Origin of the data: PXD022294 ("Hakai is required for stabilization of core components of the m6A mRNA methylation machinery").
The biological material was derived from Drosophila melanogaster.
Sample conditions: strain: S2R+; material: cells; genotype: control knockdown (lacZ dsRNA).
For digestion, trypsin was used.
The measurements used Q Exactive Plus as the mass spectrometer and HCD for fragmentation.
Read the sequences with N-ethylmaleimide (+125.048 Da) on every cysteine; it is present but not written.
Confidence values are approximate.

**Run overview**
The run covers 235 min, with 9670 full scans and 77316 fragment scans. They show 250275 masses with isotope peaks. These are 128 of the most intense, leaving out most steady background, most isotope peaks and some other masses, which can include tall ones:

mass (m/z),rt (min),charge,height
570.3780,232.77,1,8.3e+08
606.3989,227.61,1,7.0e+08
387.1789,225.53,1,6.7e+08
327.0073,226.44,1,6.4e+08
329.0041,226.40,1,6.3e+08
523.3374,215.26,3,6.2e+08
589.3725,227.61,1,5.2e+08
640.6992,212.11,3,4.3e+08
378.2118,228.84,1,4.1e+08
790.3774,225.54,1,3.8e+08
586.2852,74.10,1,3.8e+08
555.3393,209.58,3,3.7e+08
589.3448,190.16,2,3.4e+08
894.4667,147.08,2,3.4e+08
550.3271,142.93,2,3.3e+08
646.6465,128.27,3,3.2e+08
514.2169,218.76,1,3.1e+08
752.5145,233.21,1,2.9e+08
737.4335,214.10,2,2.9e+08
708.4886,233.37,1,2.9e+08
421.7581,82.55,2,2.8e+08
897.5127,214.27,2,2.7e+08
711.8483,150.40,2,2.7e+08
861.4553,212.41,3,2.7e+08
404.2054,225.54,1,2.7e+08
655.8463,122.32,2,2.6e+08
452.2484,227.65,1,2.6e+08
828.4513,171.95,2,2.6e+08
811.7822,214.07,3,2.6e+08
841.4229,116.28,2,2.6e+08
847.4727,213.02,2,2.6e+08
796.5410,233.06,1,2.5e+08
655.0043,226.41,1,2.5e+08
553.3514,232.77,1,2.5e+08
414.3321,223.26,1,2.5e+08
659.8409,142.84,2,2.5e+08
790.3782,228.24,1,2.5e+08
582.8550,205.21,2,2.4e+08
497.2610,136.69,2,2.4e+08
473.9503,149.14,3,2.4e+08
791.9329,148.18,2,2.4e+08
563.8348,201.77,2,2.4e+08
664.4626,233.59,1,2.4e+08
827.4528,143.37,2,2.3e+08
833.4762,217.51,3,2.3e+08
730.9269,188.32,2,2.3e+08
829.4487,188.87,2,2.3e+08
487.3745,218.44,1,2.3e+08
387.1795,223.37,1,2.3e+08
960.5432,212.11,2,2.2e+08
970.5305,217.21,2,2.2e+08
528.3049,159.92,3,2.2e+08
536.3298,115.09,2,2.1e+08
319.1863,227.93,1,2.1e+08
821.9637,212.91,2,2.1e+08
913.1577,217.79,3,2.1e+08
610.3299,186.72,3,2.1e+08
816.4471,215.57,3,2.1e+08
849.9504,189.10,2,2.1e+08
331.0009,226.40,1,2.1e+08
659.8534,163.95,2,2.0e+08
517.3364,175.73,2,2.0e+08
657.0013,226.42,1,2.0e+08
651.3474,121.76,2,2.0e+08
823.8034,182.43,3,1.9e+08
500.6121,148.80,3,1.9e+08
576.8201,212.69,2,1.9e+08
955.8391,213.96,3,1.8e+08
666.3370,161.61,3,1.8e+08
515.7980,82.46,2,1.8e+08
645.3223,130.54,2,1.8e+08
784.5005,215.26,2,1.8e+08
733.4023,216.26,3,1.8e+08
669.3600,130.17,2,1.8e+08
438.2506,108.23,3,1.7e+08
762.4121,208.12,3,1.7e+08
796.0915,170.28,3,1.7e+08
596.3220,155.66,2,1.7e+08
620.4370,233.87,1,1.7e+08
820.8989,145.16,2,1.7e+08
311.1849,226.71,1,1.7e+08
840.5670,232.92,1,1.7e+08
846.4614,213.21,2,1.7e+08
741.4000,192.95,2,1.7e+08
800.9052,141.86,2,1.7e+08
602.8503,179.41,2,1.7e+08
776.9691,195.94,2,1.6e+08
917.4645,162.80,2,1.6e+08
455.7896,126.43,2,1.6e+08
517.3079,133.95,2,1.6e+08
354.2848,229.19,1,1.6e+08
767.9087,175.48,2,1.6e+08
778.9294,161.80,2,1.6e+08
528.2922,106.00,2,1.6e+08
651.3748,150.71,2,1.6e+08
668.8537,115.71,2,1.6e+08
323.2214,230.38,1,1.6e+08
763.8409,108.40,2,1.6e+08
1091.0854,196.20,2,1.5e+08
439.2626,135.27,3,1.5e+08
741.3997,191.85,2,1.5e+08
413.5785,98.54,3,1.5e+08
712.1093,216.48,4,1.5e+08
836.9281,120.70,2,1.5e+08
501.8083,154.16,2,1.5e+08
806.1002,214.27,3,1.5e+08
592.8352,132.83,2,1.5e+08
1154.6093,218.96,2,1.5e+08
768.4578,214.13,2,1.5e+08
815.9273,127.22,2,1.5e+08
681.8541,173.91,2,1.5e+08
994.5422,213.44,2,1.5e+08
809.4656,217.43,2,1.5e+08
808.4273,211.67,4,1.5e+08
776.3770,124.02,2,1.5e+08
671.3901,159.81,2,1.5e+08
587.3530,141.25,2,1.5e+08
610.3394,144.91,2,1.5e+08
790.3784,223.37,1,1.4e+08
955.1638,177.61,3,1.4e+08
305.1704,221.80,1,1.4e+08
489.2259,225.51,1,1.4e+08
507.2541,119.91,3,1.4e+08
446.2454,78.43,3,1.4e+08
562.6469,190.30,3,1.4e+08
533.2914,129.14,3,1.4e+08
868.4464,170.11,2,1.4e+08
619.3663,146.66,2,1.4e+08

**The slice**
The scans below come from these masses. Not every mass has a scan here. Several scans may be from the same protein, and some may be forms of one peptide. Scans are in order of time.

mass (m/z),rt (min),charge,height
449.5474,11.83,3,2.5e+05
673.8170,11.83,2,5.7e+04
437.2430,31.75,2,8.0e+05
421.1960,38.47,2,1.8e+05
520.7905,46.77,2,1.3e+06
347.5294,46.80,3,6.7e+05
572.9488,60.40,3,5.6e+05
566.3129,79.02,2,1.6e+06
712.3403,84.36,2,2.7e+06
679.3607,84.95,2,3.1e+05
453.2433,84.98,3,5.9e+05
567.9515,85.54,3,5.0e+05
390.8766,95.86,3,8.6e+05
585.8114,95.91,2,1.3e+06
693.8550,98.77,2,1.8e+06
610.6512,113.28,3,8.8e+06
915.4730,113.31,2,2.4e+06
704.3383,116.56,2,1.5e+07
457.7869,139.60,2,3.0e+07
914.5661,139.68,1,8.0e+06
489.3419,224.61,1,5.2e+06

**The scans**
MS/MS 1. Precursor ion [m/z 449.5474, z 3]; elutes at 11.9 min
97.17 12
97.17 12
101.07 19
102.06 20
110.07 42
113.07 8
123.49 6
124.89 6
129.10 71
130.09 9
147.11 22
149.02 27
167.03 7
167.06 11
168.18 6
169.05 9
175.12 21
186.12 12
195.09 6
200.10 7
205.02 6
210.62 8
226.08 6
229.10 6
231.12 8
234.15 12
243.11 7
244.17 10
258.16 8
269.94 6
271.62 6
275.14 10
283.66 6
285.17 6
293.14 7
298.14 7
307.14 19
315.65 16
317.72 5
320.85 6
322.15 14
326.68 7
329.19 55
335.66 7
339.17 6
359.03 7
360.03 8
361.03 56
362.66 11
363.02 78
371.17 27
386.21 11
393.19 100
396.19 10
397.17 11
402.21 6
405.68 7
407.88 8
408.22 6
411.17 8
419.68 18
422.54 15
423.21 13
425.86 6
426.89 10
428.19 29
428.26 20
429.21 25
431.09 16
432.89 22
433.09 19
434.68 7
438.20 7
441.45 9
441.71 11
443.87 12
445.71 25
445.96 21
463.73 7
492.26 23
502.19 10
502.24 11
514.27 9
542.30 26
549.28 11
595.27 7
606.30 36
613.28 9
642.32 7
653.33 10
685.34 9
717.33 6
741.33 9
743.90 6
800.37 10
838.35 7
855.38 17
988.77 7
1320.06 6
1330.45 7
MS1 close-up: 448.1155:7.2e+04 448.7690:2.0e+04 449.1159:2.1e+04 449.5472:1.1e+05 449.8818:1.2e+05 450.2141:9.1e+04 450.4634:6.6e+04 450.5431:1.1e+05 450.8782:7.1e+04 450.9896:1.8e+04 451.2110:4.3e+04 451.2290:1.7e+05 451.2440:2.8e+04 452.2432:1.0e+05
Peptide call: KHM(ox)EAQNVAM(ox)R
Assignment confidence: 99%
Protein: Enhancer of mRNA-decapping protein 4 homolog (Ge-1, Q9VKK1)
Fragment matches:
175.12	y1
322.15	y2
393.19	y3
492.26	y4
606.30	y5
271.62	b4^2
613.28	b5
307.14	b5^2
741.33	b6
371.17	b6^2
855.38	b7
428.19	b7^2
258.16	y2-CH4SO
329.19	y3-CH4SO
428.26	y4-CH4SO
542.30	y5-CH4SO
717.33	y6-NH3
549.28	b5-CH4SO
595.27	b5-H2O
298.14	b5-H2O^2
362.66	b6-NH3^2
838.35	b7-NH3
419.68	b7-NH3^2
443.87	p-NH3^3
101.07	imm. Q
102.06	imm. E
110.07	imm. H

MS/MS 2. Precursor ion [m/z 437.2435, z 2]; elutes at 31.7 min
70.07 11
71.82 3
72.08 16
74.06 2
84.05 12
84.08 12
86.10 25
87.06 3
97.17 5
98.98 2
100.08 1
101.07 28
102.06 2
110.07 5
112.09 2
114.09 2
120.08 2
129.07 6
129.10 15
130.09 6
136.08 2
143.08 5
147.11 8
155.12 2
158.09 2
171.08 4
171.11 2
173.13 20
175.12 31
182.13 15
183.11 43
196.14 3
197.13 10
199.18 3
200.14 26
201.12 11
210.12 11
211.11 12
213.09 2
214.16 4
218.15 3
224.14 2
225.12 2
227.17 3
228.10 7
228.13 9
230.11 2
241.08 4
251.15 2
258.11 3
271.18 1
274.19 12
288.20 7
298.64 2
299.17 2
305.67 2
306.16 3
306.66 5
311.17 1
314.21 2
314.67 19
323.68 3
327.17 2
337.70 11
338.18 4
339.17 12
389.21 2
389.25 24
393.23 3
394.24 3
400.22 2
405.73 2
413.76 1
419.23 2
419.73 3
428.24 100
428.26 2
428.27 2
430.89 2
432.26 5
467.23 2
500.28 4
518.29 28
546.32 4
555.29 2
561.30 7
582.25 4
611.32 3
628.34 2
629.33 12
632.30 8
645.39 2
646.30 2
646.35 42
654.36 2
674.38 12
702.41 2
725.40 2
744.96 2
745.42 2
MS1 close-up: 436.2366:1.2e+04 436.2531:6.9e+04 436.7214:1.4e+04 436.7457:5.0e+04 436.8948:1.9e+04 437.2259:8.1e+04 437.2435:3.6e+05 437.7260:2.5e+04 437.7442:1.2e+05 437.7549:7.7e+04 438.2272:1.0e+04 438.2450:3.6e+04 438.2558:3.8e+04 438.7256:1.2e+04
Peptide call: QVQETIR
Assignment confidence: 99%
Protein: Enhancer of mRNA-decapping protein 4 homolog (Ge-1, Q9VKK1)
Fragment matches:
175.12	y1
288.20	y2
389.25	y3
518.29	y4
646.35	y5
323.68	y5^2
745.42	y6
228.13	b2
158.09	y1-NH3
271.18	y2-NH3
500.28	y4-H2O
628.34	y5-H2O
629.33	y5-NH3
314.67	y5-H2O^2
210.12	b2-H2O
211.11	b2-NH3
338.18	b3-H2O
339.17	b3-NH3
467.23	b4-H2O
101.07	a1
200.14	a2
428.24	p-H2O^2
230.11	int(QE-CO)
258.11	int(QE)
72.08	imm. V
74.06	imm. T
84.05	imm. E-H2O
86.10	imm. L/I
102.06	imm. E
112.09	imm. R-NH3

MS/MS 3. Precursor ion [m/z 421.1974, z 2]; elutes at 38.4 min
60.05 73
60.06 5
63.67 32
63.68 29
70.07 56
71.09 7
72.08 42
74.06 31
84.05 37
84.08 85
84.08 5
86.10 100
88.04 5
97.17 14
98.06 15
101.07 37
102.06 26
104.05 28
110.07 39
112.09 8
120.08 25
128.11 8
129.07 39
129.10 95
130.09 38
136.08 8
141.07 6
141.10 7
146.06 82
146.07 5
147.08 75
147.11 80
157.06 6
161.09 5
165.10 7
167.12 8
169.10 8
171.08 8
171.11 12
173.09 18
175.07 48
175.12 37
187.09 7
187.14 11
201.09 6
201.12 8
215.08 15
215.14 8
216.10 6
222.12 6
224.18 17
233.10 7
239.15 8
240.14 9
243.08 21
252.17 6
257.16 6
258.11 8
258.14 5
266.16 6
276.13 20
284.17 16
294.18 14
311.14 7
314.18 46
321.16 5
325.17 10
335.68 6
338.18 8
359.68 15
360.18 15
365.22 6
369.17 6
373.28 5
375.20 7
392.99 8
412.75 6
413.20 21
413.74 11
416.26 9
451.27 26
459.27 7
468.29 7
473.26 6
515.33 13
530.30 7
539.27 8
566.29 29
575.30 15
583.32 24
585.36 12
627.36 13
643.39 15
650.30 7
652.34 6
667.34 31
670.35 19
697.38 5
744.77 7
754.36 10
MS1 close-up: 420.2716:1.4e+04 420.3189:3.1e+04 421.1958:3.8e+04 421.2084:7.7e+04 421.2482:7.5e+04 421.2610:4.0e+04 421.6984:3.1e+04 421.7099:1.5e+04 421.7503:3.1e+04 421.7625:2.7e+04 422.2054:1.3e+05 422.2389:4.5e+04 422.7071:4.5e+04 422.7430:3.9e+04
Peptide call: SSQNMFK
Assignment confidence: 95%
Protein: Enhancer of mRNA-decapping protein 4 homolog (Ge-1, Q9VKK1)
Fragment matches:
147.11	y1
294.18	y2
539.27	y4
754.36	y6
175.07	b2
129.10	y1-H2O
130.09	y1-NH3
650.30	y5-NH3
369.17	y6-NH3^2
157.06	b2-H2O
60.05	a1
147.08	a2
84.05	imm. Q-NH3
84.08	imm. K-NH3
101.07	imm. Q
104.05	imm. M
120.08	imm. F

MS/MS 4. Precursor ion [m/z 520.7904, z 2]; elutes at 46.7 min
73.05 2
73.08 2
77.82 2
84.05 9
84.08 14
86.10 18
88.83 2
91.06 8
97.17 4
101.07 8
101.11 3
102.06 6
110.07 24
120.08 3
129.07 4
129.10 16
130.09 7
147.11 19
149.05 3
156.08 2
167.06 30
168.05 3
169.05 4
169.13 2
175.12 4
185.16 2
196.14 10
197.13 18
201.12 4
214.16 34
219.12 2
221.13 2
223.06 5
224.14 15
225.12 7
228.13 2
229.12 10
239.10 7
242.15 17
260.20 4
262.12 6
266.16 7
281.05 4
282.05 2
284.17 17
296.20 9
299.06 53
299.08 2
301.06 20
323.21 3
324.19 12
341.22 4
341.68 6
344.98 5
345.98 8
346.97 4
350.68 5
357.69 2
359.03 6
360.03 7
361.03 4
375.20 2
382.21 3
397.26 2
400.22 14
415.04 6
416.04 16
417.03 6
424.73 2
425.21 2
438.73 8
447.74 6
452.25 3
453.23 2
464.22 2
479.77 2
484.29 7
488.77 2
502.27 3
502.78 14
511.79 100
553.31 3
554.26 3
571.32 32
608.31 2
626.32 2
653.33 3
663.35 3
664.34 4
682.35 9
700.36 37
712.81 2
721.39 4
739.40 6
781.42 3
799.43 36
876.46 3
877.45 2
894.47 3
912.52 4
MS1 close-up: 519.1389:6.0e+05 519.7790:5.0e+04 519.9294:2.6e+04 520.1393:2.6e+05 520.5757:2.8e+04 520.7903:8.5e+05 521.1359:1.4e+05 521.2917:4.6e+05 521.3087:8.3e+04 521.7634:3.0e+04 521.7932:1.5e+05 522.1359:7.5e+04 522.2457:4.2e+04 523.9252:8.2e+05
Peptide call: QLVESSLHK
Assignment confidence: 99%
Protein: Enhancer of mRNA-decapping protein 4 homolog (Ge-1, Q9VKK1)
Fragment matches:
147.11	y1
284.17	y2
397.26	y3
484.29	y4
571.32	y5
700.36	y6
350.68	y6^2
799.43	y7
400.22	y7^2
912.52	y8
242.15	b2
341.22	b3
894.47	b8
447.74	b8^2
129.10	y1-H2O
130.09	y1-NH3
266.16	y2-H2O
553.31	y5-H2O
682.35	y6-H2O
341.68	y6-H2O^2
781.42	y7-H2O
224.14	b2-H2O
225.12	b2-NH3
323.21	b3-H2O
324.19	b3-NH3
452.25	b4-H2O
453.23	b4-NH3
626.32	b6-H2O
739.40	b7-H2O
876.46	b8-H2O
438.73	b8-H2O^2
101.07	a1
214.16	a2
511.79	p-H2O^2
201.12	int(SL)
229.12	int(VE)
425.21	int(SSLH)
84.05	imm. E-H2O
84.08	imm. K-NH3
86.10	imm. L/I
101.11	imm. K
102.06	imm. E
110.07	imm. H

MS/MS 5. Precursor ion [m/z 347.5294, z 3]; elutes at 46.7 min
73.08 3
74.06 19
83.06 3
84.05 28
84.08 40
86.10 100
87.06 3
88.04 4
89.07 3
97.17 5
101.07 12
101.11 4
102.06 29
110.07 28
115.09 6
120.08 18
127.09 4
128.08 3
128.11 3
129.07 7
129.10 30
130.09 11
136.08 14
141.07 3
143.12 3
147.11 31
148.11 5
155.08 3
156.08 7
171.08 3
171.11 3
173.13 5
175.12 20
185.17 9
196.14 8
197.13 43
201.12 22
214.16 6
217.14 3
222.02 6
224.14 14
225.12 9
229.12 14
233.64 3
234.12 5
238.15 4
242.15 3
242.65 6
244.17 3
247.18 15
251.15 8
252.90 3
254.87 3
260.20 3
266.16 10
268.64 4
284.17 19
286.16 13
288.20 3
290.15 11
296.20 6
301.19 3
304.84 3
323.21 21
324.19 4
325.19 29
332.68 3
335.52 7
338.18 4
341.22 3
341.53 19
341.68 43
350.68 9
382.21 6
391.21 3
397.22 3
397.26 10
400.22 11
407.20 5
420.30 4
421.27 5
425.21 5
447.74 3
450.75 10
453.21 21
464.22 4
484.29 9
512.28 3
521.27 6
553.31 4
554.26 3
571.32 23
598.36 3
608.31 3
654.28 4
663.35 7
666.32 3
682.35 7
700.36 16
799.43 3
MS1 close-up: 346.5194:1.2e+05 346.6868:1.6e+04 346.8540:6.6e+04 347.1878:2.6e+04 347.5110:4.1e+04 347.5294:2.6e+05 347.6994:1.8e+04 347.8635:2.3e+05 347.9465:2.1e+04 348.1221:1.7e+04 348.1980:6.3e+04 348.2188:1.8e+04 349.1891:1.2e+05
Same neutral mass as scan 4, in a different charge state and at about the same time. The peaks in common include scan 4's y2, y3, y4, y5, y6, y6^2, y7 and y7^2.
Peptide call: QLVESSLHK
Assignment confidence: 99%
Protein: Enhancer of mRNA-decapping protein 4 homolog (Ge-1, Q9VKK1)
Fragment matches:
147.11	y1
74.06	y1^2
284.17	y2
397.26	y3
484.29	y4
242.65	y4^2
571.32	y5
286.16	y5^2
700.36	y6
350.68	y6^2
234.12	y6^3
799.43	y7
400.22	y7^2
304.84	y8^3
242.15	b2
341.22	b3
447.74	b8^2
129.10	y1-H2O
130.09	y1-NH3
266.16	y2-H2O
233.64	y4-H2O^2
553.31	y5-H2O
682.35	y6-H2O
341.68	y6-H2O^2
391.21	y7-H2O^2
224.14	b2-H2O
225.12	b2-NH3
323.21	b3-H2O
324.19	b3-NH3
101.07	a1
214.16	a2
341.53	p-H2O^3
173.13	int(SL-CO)
201.12	int(SL)
229.12	int(VE)
251.15	int(LH)
338.18	int(SLH)
425.21	int(SSLH)
84.05	imm. E-H2O
84.08	imm. K-NH3
86.10	imm. L/I
101.11	imm. K
102.06	imm. E
110.07	imm. H

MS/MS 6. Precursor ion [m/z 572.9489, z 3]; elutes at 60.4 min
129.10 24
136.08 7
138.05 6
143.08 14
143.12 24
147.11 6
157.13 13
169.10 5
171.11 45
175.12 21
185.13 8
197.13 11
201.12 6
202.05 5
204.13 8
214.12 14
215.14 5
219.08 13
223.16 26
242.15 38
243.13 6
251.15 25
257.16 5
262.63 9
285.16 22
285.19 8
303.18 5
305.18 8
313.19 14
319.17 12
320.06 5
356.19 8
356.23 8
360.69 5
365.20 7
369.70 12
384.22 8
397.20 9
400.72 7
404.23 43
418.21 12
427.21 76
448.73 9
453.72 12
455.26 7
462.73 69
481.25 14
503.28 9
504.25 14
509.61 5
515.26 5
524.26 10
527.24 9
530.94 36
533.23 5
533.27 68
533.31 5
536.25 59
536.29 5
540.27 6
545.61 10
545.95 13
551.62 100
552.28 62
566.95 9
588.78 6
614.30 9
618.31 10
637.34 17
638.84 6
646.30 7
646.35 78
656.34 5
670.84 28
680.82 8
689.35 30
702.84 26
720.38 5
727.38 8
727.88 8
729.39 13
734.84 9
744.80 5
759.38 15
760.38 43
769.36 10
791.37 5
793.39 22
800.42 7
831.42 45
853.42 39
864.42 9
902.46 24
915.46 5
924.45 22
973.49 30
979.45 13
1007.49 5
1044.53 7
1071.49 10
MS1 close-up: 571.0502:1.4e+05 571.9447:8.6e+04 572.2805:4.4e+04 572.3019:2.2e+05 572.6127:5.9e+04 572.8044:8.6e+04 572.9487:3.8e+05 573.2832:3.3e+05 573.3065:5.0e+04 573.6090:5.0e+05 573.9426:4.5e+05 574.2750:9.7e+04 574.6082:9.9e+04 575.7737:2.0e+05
Peptide call: HRTELTDAM(ox)LETQR
Assignment confidence: 99%
Protein: Enhancer of mRNA-decapping protein 4 homolog (Ge-1, Q9VKK1)
Fragment matches:
175.12	y1
303.18	y2
404.23	y3
533.27	y4
646.35	y5
793.39	y6
397.20	y6^2
864.42	y7
979.45	y8
524.26	b4
262.63	b4^2
637.34	b5
319.17	b5^2
369.70	b6^2
853.42	b7
427.21	b7^2
924.45	b8
462.73	b8^2
1071.49	b9
536.25	b9^2
515.26	y4-H2O
729.39	y6-CH4SO
365.20	y6-CH4SO^2
800.42	y7-CH4SO
915.46	y8-CH4SO
588.78	y10-NH3^2
720.38	b6-H2O
360.69	b6-H2O^2
418.21	b7-H2O^2
453.72	b8-H2O^2
1007.49	b9-CH4SO
527.24	b9-H2O^2
551.62	p-CH4SO^3
566.95	p-H2O^3
Looks chimeric with: VAAAAAADAEVGK [z=2] - y1 147.11, b2 171.11, y2 204.13, b3 242.15, b4 313.19, b5 384.22, b6 455.26, y5 503.28, y6 618.31, y7 689.35, y8 760.38, y9 831.42, y10 902.46, y11 973.49, y12 1044.53

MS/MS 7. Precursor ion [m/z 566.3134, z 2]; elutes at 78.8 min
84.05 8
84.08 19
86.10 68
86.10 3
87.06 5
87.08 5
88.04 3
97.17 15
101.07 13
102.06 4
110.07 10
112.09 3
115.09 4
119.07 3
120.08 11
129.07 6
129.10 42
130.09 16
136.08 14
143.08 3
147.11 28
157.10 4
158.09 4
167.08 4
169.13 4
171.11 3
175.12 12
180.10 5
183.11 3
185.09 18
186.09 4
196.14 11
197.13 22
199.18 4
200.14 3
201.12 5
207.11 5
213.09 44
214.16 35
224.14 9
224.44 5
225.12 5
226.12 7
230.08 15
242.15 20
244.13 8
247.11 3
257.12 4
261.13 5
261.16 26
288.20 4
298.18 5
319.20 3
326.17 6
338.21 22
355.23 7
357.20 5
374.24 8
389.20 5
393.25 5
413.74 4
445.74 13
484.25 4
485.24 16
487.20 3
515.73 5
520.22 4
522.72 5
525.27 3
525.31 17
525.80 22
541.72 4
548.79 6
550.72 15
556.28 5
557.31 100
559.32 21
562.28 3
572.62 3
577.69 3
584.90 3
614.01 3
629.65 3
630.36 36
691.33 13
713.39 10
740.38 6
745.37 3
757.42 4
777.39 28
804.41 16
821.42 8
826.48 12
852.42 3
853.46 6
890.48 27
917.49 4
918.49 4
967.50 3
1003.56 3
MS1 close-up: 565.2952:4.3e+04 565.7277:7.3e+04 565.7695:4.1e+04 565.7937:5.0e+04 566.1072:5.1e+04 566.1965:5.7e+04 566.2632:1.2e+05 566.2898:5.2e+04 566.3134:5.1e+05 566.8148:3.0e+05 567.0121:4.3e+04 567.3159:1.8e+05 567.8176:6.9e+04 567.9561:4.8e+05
Peptide call: QLLM(ox)AGQINK
Assignment confidence: 99%
Protein: Enhancer of mRNA-decapping protein 4 homolog (Ge-1, Q9VKK1)
Fragment matches:
147.11	y1
261.16	y2
374.24	y3
559.32	y5
630.36	y6
777.39	y7
389.20	y7^2
890.48	y8
445.74	y8^2
1003.56	y9
242.15	b2
355.23	b3
129.10	y1-H2O
130.09	y1-NH3
244.13	y2-NH3
713.39	y7-CH4SO
357.20	y7-CH4SO^2
826.48	y8-CH4SO
413.74	y8-CH4SO^2
224.14	b2-H2O
225.12	b2-NH3
338.21	b3-NH3
484.25	b4-H2O
485.24	b4-NH3
556.28	b5-NH3
740.38	b7-H2O
853.46	b8-H2O
967.50	b9-H2O
101.07	a1
214.16	a2
557.31	p-H2O^2
129.07	int(AG)
158.09	int(GQ-CO)
186.09	int(GQ)
257.12	int(AGQ)
261.13	int(LM(ox))
84.05	imm. Q-NH3
84.08	imm. K-NH3
86.10	imm. L/I
87.06	imm. N

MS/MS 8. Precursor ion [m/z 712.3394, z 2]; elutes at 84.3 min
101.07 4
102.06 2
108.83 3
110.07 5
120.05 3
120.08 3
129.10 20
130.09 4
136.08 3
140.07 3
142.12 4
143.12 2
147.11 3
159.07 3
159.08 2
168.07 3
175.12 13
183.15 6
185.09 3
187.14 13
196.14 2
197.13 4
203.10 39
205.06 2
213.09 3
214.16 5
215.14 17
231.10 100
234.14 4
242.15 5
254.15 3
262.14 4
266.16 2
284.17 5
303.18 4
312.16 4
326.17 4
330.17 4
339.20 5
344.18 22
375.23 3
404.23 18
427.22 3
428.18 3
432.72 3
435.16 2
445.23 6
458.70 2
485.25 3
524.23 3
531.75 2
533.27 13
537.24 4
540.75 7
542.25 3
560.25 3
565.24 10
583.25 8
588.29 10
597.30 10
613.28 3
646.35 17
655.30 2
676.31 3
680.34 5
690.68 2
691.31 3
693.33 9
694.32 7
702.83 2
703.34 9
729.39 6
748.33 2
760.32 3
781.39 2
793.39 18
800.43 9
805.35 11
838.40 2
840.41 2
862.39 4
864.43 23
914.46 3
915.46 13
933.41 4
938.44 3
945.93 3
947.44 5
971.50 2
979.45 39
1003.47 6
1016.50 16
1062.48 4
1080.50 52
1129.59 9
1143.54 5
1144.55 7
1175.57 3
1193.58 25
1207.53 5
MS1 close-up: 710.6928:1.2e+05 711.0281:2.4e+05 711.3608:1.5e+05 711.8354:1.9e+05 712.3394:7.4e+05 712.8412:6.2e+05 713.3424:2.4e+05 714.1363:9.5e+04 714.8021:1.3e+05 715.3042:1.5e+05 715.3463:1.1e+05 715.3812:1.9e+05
Relative to scan 6, this peptide measures about 293.16 Da lighter. Recurring here: scan 6's y1, y2, y3, y4, y5, y6, y7 and y8. Moved by the same mass: scan 6's b4 to 231.10 (b2 here), b5 to 344.18 (b3 here), b7 to 560.25 (b5 here).
Peptide call: TELTDAM(ox)LETQR
Assignment confidence: 99%
Protein: Enhancer of mRNA-decapping protein 4 homolog (Ge-1, Q9VKK1)
Fragment matches:
175.12	y1
303.18	y2
404.23	y3
533.27	y4
646.35	y5
793.39	y6
864.43	y7
432.72	y7^2
979.45	y8
1080.50	y9
540.75	y9^2
1193.58	y10
597.30	y10^2
231.10	b2
344.18	b3
445.23	b4
560.25	b5
729.39	y6-CH4SO
800.43	y7-CH4SO
915.46	y8-CH4SO
1016.50	y9-CH4SO
1062.48	y9-H2O
531.75	y9-H2O^2
1129.59	y10-CH4SO
1175.57	y10-H2O
588.29	y10-H2O^2
213.09	b2-H2O
326.17	b3-H2O
427.22	b4-H2O
542.25	b5-H2O
613.28	b6-H2O
760.32	b7-H2O
203.10	a2
680.34	p-CH4SO^2
703.34	p-H2O^2
187.14	int(LT-CO)
197.13	int(LT-H2O)
215.14	int(LT)
312.16	int(LTD-H2O)
330.17	int(LTD)
435.16	int(TDAM(ox))
101.07	imm. Q
102.06	imm. E

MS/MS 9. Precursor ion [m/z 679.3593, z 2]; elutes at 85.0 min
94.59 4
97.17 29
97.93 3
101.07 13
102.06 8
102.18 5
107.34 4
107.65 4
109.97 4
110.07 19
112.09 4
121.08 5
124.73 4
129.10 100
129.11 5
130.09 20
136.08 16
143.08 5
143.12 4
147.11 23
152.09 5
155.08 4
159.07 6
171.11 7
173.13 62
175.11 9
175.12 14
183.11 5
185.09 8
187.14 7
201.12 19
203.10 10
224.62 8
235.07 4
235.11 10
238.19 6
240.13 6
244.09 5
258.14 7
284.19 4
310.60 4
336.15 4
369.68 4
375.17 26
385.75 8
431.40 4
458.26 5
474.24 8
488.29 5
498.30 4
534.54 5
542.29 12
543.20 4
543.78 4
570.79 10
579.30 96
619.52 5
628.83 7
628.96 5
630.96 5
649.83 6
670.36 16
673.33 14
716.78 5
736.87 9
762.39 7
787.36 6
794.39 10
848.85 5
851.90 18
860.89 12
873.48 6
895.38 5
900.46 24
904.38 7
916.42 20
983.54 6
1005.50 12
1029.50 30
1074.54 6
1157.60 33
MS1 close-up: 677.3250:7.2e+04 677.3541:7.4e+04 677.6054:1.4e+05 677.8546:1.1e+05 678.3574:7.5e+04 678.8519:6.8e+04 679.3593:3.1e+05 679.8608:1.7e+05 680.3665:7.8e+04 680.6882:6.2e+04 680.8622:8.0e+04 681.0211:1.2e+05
Peptide call: TVKENIAQVCK
Assignment confidence: 99%
Protein: Enhancer of mRNA-decapping protein 4 homolog (Ge-1, Q9VKK1)
Fragment matches:
147.11	y1
375.17	y2
474.24	y3
673.33	y5
900.46	y7
1029.50	y8
1157.60	y9
579.30	y9^2
628.83	y10^2
201.12	b2
458.26	b4
983.54	b9
129.10	y1-H2O
130.09	y1-NH3
570.79	y9-NH3^2
183.11	b2-H2O
173.13	a2
670.36	p-H2O^2
240.13	int(KE-H2O)
244.09	int(EN)
258.14	int(KE)
101.07	imm. Q
102.06	imm. E

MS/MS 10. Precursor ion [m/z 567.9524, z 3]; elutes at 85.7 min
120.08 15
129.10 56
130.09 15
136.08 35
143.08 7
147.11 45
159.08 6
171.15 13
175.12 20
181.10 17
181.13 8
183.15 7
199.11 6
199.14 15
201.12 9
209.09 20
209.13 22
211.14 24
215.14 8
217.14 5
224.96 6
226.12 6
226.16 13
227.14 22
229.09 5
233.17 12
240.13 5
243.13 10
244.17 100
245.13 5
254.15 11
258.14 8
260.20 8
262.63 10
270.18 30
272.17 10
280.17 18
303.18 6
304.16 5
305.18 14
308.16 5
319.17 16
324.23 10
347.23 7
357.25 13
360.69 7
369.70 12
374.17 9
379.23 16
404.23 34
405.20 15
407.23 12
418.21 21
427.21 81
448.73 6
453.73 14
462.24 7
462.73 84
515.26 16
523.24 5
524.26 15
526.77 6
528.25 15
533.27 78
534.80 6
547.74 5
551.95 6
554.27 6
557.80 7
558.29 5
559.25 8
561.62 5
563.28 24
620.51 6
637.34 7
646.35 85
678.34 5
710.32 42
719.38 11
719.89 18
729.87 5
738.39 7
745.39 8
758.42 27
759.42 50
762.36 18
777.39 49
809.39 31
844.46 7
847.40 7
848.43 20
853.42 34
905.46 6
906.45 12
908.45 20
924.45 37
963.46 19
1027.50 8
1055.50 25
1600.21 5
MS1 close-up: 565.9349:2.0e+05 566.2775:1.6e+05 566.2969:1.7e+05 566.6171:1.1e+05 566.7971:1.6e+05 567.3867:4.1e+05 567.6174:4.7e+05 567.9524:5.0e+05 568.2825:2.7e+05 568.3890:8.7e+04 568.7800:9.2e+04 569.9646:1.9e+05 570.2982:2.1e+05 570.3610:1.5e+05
Peptide call: HRTELTDAMLETQR picked at isotope +1
Assignment confidence: 99%
Protein: Enhancer of mRNA-decapping protein 4 homolog (Ge-1, Q9VKK1)
Fragment matches:
175.12	y1
303.18	y2
404.23	y3
533.27	y4
646.35	y5
777.39	y6
848.43	y7
963.46	y8
524.26	b4
262.63	b4^2
637.34	b5
319.17	b5^2
738.39	b6
369.70	b6^2
853.42	b7
427.21	b7^2
924.45	b8
462.73	b8^2
1055.50	b9
528.25	b9^2
515.26	y4-H2O
360.69	b6-H2O^2
418.21	b7-H2O^2
453.73	b8-H2O^2
1027.50	a9
561.62	p-H2O^3
215.14	int(LT)
217.14	int(ML-CO)
243.13	int(EL)
245.13	int(ML)
374.17	int(MLE)

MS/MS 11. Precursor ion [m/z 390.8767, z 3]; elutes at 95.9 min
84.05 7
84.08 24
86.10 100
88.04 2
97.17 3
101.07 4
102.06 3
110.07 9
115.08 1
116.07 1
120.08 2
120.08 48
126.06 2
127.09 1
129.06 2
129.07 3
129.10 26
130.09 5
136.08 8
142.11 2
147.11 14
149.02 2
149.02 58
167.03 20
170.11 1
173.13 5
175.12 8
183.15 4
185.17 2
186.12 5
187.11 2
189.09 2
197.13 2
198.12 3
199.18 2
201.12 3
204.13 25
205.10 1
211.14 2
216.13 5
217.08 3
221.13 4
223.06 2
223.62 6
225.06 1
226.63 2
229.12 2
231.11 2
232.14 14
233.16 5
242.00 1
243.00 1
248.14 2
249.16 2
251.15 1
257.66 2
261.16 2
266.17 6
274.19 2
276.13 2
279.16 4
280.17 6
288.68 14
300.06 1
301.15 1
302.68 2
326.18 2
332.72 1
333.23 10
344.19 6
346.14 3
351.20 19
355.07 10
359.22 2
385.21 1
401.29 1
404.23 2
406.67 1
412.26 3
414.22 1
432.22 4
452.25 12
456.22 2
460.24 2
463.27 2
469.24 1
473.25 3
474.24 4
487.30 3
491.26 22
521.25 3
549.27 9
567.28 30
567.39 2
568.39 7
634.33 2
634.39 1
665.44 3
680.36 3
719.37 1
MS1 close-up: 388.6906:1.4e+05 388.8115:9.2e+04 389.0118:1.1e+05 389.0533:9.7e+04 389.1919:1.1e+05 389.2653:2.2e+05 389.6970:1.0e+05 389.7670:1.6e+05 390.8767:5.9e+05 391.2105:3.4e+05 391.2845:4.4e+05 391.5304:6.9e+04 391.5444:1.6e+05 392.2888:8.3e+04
Peptide call: SKQFLDTFGK
Assignment confidence: 99%
Protein: Enhancer of mRNA-decapping protein 4 homolog (Ge-1, Q9VKK1)
Fragment matches:
147.11	y1
204.13	y2
351.20	y3
452.25	y4
226.63	y4^2
567.28	y5
680.36	y6
414.22	y7^2
216.13	b2
344.19	b3
491.26	b4
302.68	b5^2
719.37	b6
129.10	y1-H2O
130.09	y1-NH3
186.12	y2-H2O
187.11	y2-NH3
549.27	y5-H2O
469.24	y8-H2O^2
198.12	b2-H2O
326.18	b3-H2O
473.25	b4-H2O
474.24	b4-NH3
463.27	a4
189.09	int(DT-CO)
201.12	int(LD-CO)
205.10	int(FG)
217.08	int(DT)
229.12	int(LD)
233.16	int(FL-CO)
248.14	int(QF-CO)
261.16	int(FL)
276.13	int(QF)
404.23	int(KQF)
84.05	imm. Q-NH3
84.08	imm. K-NH3
86.10	imm. L/I
88.04	imm. D
101.07	imm. Q
120.08	imm. F

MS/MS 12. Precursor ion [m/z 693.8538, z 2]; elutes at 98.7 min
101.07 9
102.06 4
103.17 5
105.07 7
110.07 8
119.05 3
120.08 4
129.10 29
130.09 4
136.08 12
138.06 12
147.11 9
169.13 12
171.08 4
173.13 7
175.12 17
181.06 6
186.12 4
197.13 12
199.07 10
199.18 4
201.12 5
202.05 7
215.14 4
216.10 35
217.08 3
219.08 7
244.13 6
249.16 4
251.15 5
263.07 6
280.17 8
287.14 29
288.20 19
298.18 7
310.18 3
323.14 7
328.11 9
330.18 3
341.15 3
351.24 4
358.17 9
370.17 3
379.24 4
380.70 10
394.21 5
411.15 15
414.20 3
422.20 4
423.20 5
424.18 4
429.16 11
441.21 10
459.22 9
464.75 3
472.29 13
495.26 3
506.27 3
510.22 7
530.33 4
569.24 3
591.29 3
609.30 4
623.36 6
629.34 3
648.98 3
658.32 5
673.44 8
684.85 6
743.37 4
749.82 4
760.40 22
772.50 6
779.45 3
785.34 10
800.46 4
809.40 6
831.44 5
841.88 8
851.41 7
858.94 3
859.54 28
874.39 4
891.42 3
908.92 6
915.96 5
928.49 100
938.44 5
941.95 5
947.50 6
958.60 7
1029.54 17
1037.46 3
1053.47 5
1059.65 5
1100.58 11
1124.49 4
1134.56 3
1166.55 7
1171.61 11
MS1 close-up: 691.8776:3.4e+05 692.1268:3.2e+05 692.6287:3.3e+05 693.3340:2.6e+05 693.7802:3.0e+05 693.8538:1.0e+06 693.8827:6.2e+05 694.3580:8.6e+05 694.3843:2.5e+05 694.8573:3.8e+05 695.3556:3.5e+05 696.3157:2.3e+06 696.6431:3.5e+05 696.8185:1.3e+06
Peptide call: SQAATPAPPYDLR
Assignment confidence: 99%
Protein: Enhancer of mRNA-decapping protein 4 homolog (Ge-1, Q9VKK1)
Fragment matches:
175.12	y1
288.20	y2
760.40	y6
380.70	y6^2
831.44	y7
928.49	y8
464.75	y8^2
1029.54	y9
1100.58	y10
1171.61	y11
216.10	b2
287.14	b3
358.17	b4
459.22	b5
743.37	y6-NH3
506.27	y9-H2O^2
199.07	b2-NH3
341.15	b4-NH3
441.21	b5-H2O
609.30	b7-H2O
330.18	a4
684.85	p-H2O^2
244.13	int(AAT)
101.07	imm. Q
136.08	imm. Y

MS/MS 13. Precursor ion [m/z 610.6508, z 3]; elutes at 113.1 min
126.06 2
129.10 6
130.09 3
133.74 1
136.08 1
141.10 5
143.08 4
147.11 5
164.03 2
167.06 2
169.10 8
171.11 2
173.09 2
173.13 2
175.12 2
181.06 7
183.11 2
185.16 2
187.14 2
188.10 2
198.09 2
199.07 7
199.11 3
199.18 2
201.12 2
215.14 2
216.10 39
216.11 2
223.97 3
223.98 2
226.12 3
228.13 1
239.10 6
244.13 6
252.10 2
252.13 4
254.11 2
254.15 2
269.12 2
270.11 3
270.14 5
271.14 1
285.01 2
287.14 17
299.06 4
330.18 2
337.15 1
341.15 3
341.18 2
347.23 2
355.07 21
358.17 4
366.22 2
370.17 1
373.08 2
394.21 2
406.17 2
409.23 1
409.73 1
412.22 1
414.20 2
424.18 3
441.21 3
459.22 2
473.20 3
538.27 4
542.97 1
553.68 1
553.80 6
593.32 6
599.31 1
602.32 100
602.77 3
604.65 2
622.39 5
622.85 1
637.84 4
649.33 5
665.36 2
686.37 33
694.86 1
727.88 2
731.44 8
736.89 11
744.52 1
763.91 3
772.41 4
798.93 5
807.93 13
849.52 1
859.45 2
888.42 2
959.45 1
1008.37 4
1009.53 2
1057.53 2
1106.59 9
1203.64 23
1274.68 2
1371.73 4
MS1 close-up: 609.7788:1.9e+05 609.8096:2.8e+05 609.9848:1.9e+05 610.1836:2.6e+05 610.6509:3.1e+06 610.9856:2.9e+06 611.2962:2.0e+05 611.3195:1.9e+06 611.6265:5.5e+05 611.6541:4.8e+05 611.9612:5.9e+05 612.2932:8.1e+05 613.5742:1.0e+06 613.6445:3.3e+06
Against scan 12, this peptide measures about 443.24 Da heavier. Recurring here: scan 12's b2, b3, b4 and b5. Moved by the same mass, divided by the ion's charge: scan 12's y2 to 731.44 (y6 here), y6 to 1203.64 (y10 here), y6^2 to 602.32 (y10^2 here), y7 to 1274.68 (y11 here), y8 to 1371.73 (y12 here).
Peptide call: SQAATPAPPYDLRDSIK
Assignment confidence: 99%
Protein: Enhancer of mRNA-decapping protein 4 homolog (Ge-1, Q9VKK1)
Fragment matches:
147.11	y1
347.23	y3
731.44	y6
366.22	y6^2
1009.53	y8
1106.59	y9
553.80	y9^2
1203.64	y10
602.32	y10^2
1274.68	y11
637.84	y11^2
1371.73	y12
686.37	y12^2
736.89	y13^2
772.41	y14^2
807.93	y15^2
216.10	b2
287.14	b3
358.17	b4
459.22	b5
129.10	y1-H2O
130.09	y1-NH3
593.32	y10-H2O^2
727.88	y13-H2O^2
798.93	y15-H2O^2
198.09	b2-H2O
199.07	b2-NH3
269.12	b3-H2O
270.11	b3-NH3
341.15	b4-NH3
441.21	b5-H2O
188.10	a2
330.18	a4
604.65	p-H2O^3
141.10	int(PA-CO)
143.08	int(AA)
169.10	int(PA)
171.11	int(TP-CO)
173.09	int(AT)
173.13	int(SI-CO)
183.11	int(SI-H2O)
199.11	int(TP)
201.12	int(SI)
226.12	int(AAT-H2O)
244.13	int(AAT)
252.13	int(ATP-H2O)
270.14	int(ATP)
271.14	int(QAA)
341.18	int(AATP)
473.20	int(PPYD)
136.08	imm. Y

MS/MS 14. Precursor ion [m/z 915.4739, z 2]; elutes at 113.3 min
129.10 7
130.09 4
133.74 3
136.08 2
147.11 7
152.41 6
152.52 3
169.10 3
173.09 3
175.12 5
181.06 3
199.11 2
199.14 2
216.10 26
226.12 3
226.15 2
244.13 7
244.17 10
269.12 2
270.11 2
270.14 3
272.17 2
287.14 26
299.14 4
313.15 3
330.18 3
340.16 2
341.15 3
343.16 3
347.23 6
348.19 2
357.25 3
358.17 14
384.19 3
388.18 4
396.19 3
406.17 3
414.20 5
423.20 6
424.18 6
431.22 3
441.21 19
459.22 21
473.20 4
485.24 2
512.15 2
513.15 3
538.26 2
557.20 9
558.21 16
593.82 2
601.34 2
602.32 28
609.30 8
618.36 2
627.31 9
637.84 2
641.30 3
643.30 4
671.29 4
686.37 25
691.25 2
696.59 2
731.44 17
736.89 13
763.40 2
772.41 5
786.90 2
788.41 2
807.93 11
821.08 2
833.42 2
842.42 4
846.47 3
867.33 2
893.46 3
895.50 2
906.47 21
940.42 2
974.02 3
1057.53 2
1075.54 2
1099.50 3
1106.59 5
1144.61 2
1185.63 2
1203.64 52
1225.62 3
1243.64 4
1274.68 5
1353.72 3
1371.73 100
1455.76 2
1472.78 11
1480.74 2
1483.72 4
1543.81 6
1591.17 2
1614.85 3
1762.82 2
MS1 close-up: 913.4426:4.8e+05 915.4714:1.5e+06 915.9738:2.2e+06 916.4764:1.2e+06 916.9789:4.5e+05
Same neutral mass as scan 13, in a different charge state and at about the same time. Recurring here: that scan's y10^2, y11, y11^2, y12, y12^2, y13^2, y14^2 and y15^2.
Peptide call: SQAATPAPPYDLRDSIK
Assignment confidence: 99%
Protein: Enhancer of mRNA-decapping protein 4 homolog (Ge-1, Q9VKK1)
Fragment matches:
147.11	y1
347.23	y3
618.36	y5
731.44	y6
846.47	y7
1106.59	y9
1203.64	y10
602.32	y10^2
1274.68	y11
637.84	y11^2
1371.73	y12
686.37	y12^2
1472.78	y13
736.89	y13^2
1543.81	y14
772.41	y14^2
1614.85	y15
807.93	y15^2
216.10	b2
287.14	b3
358.17	b4
459.22	b5
627.31	b7
1099.50	b11
1483.72	b14
842.42	b16^2
129.10	y1-H2O
130.09	y1-NH3
1185.63	y10-H2O
1353.72	y12-H2O
1455.76	y13-NH3
763.40	y14-H2O^2
269.12	b3-H2O
270.11	b3-NH3
340.16	b4-H2O
341.15	b4-NH3
441.21	b5-H2O
538.26	b6-H2O
609.30	b7-H2O
833.42	b16-H2O^2
330.18	a4
431.22	a5
906.47	p-H2O^2
169.10	int(PA)
173.09	int(AT)
199.11	int(TP)
226.12	int(AAT-H2O)
244.13	int(AAT)
270.14	int(ATP)
473.20	int(PPYD)
641.30	int(PAPPYD)
136.08	imm. Y

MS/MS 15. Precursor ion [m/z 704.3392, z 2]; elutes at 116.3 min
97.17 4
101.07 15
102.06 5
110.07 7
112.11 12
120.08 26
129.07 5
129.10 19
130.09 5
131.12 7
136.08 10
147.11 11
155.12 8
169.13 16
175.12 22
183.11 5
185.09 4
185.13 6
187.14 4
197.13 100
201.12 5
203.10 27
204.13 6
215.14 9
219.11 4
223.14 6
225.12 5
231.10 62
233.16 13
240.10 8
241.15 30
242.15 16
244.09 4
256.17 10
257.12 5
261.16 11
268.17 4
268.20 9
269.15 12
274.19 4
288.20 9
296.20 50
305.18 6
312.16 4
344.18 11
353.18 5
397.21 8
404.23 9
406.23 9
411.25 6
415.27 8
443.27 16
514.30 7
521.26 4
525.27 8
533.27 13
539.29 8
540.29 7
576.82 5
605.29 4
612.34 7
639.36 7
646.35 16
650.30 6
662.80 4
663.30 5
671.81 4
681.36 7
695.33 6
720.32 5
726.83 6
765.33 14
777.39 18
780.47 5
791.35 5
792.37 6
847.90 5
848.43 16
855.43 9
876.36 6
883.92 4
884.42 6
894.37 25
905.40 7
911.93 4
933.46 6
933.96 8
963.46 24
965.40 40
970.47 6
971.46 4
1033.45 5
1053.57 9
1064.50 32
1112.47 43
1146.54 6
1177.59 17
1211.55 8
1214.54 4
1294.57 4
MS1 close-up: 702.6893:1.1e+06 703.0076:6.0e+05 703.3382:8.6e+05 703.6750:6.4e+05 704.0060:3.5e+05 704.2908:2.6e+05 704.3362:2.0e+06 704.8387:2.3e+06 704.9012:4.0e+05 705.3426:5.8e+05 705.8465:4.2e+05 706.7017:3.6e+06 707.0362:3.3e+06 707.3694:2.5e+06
Against scan 8, the neutral mass is about 16.00 Da lighter. Recurring here: that scan's b2, b3, y1, y3, y4 and y5. Shifted by that mass: that scan's y6 to 777.39, y7 to 848.43, y8 to 963.46, y9 to 1064.50, y10 to 1177.59.
Peptide call: TELTDAMLETQR
Assignment confidence: 90%
Protein: Enhancer of mRNA-decapping protein 4 homolog (Ge-1, Q9VKK1)
Fragment matches:
175.12	y1
404.23	y3
533.27	y4
646.35	y5
777.39	y6
848.43	y7
963.46	y8
1064.50	y9
1177.59	y10
231.10	b2
344.18	b3
203.10	a2
101.07	imm. Q
102.06	imm. E

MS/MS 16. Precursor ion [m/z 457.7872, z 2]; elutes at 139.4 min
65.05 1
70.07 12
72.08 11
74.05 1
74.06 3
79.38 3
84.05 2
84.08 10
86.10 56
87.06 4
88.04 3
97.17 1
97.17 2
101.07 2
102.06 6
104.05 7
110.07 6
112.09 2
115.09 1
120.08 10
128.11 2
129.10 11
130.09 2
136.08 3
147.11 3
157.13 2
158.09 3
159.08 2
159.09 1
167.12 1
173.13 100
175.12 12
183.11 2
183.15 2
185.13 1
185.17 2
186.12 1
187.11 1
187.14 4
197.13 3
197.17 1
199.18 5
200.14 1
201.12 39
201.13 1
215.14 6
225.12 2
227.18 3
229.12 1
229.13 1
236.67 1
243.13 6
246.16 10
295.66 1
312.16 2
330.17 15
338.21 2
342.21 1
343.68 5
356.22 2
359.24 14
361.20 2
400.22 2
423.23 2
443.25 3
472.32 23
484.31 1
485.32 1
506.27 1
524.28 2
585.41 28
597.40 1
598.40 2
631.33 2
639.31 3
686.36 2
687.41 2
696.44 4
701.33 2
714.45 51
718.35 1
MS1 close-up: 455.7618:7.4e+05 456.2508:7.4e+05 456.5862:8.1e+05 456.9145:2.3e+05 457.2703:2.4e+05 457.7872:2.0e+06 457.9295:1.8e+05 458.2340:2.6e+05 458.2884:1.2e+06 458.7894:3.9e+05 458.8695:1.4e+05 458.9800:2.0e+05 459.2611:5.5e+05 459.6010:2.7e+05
Peptide call: SLEILLAR
Assignment confidence: 99%
Protein: Enhancer of mRNA-decapping protein 4 homolog (Ge-1, Q9VKK1)
Fragment matches:
175.12	y1
246.16	y2
359.24	y3
472.32	y4
236.67	y4^2
585.41	y5
714.45	y6
201.12	b2
330.17	b3
443.25	b4
158.09	y1-NH3
229.13	y2-NH3
342.21	y3-NH3
696.44	y6-H2O
183.11	b2-H2O
312.16	b3-H2O
173.13	a2
157.13	int(LA-CO)
185.13	int(LA)
199.18	int(IL-CO)
215.14	int(LE-CO)
225.12	int(LE-H2O)
227.18	int(IL)
243.13	int(LE)
338.21	int(LEI-H2O)
356.22	int(LEI)
84.05	imm. E-H2O
86.10	imm. L/I
102.06	imm. E
112.09	imm. R-NH3

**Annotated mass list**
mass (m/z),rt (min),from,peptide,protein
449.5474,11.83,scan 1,KHM(ox)EAQNVAM(ox)R,Ge-1
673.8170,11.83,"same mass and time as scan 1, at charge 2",KHM(ox)EAQNVAM(ox)R,Ge-1
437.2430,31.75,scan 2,QVQETIR,Ge-1
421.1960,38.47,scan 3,SSQNMFK,Ge-1
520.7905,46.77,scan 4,QLVESSLHK,Ge-1
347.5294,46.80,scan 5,QLVESSLHK,Ge-1
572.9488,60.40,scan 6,HRTELTDAM(ox)LETQR,Ge-1
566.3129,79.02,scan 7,QLLM(ox)AGQINK,Ge-1
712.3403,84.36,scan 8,TELTDAM(ox)LETQR,Ge-1
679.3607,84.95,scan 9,TVKENIAQVCK,Ge-1
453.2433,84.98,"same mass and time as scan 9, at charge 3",TVKENIAQVCK,Ge-1
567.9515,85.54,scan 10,HRTELTDAMLETQR picked at isotope +1,Ge-1
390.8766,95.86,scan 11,SKQFLDTFGK,Ge-1
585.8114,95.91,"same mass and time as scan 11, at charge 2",SKQFLDTFGK,Ge-1
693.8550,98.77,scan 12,SQAATPAPPYDLR,Ge-1
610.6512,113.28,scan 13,SQAATPAPPYDLRDSIK,Ge-1
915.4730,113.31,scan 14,SQAATPAPPYDLRDSIK,Ge-1
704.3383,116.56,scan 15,TELTDAMLETQR,Ge-1
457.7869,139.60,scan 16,SLEILLAR,Ge-1
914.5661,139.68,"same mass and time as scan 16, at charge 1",SLEILLAR,Ge-1
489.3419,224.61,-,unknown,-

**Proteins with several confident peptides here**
- Scans 1, 2, 3, 4, 5, 6, 7, 8, 9, 10, 11, 12, 13, 14, 15 and 16: 12 peptides of Enhancer of mRNA-decapping protein 4 homolog (Ge-1, Q9VKK1). These scans cover residues 1050-1070, 1099-1105, 1151-1173, 1177-1191 and 1196-1233 of its 1354 residues.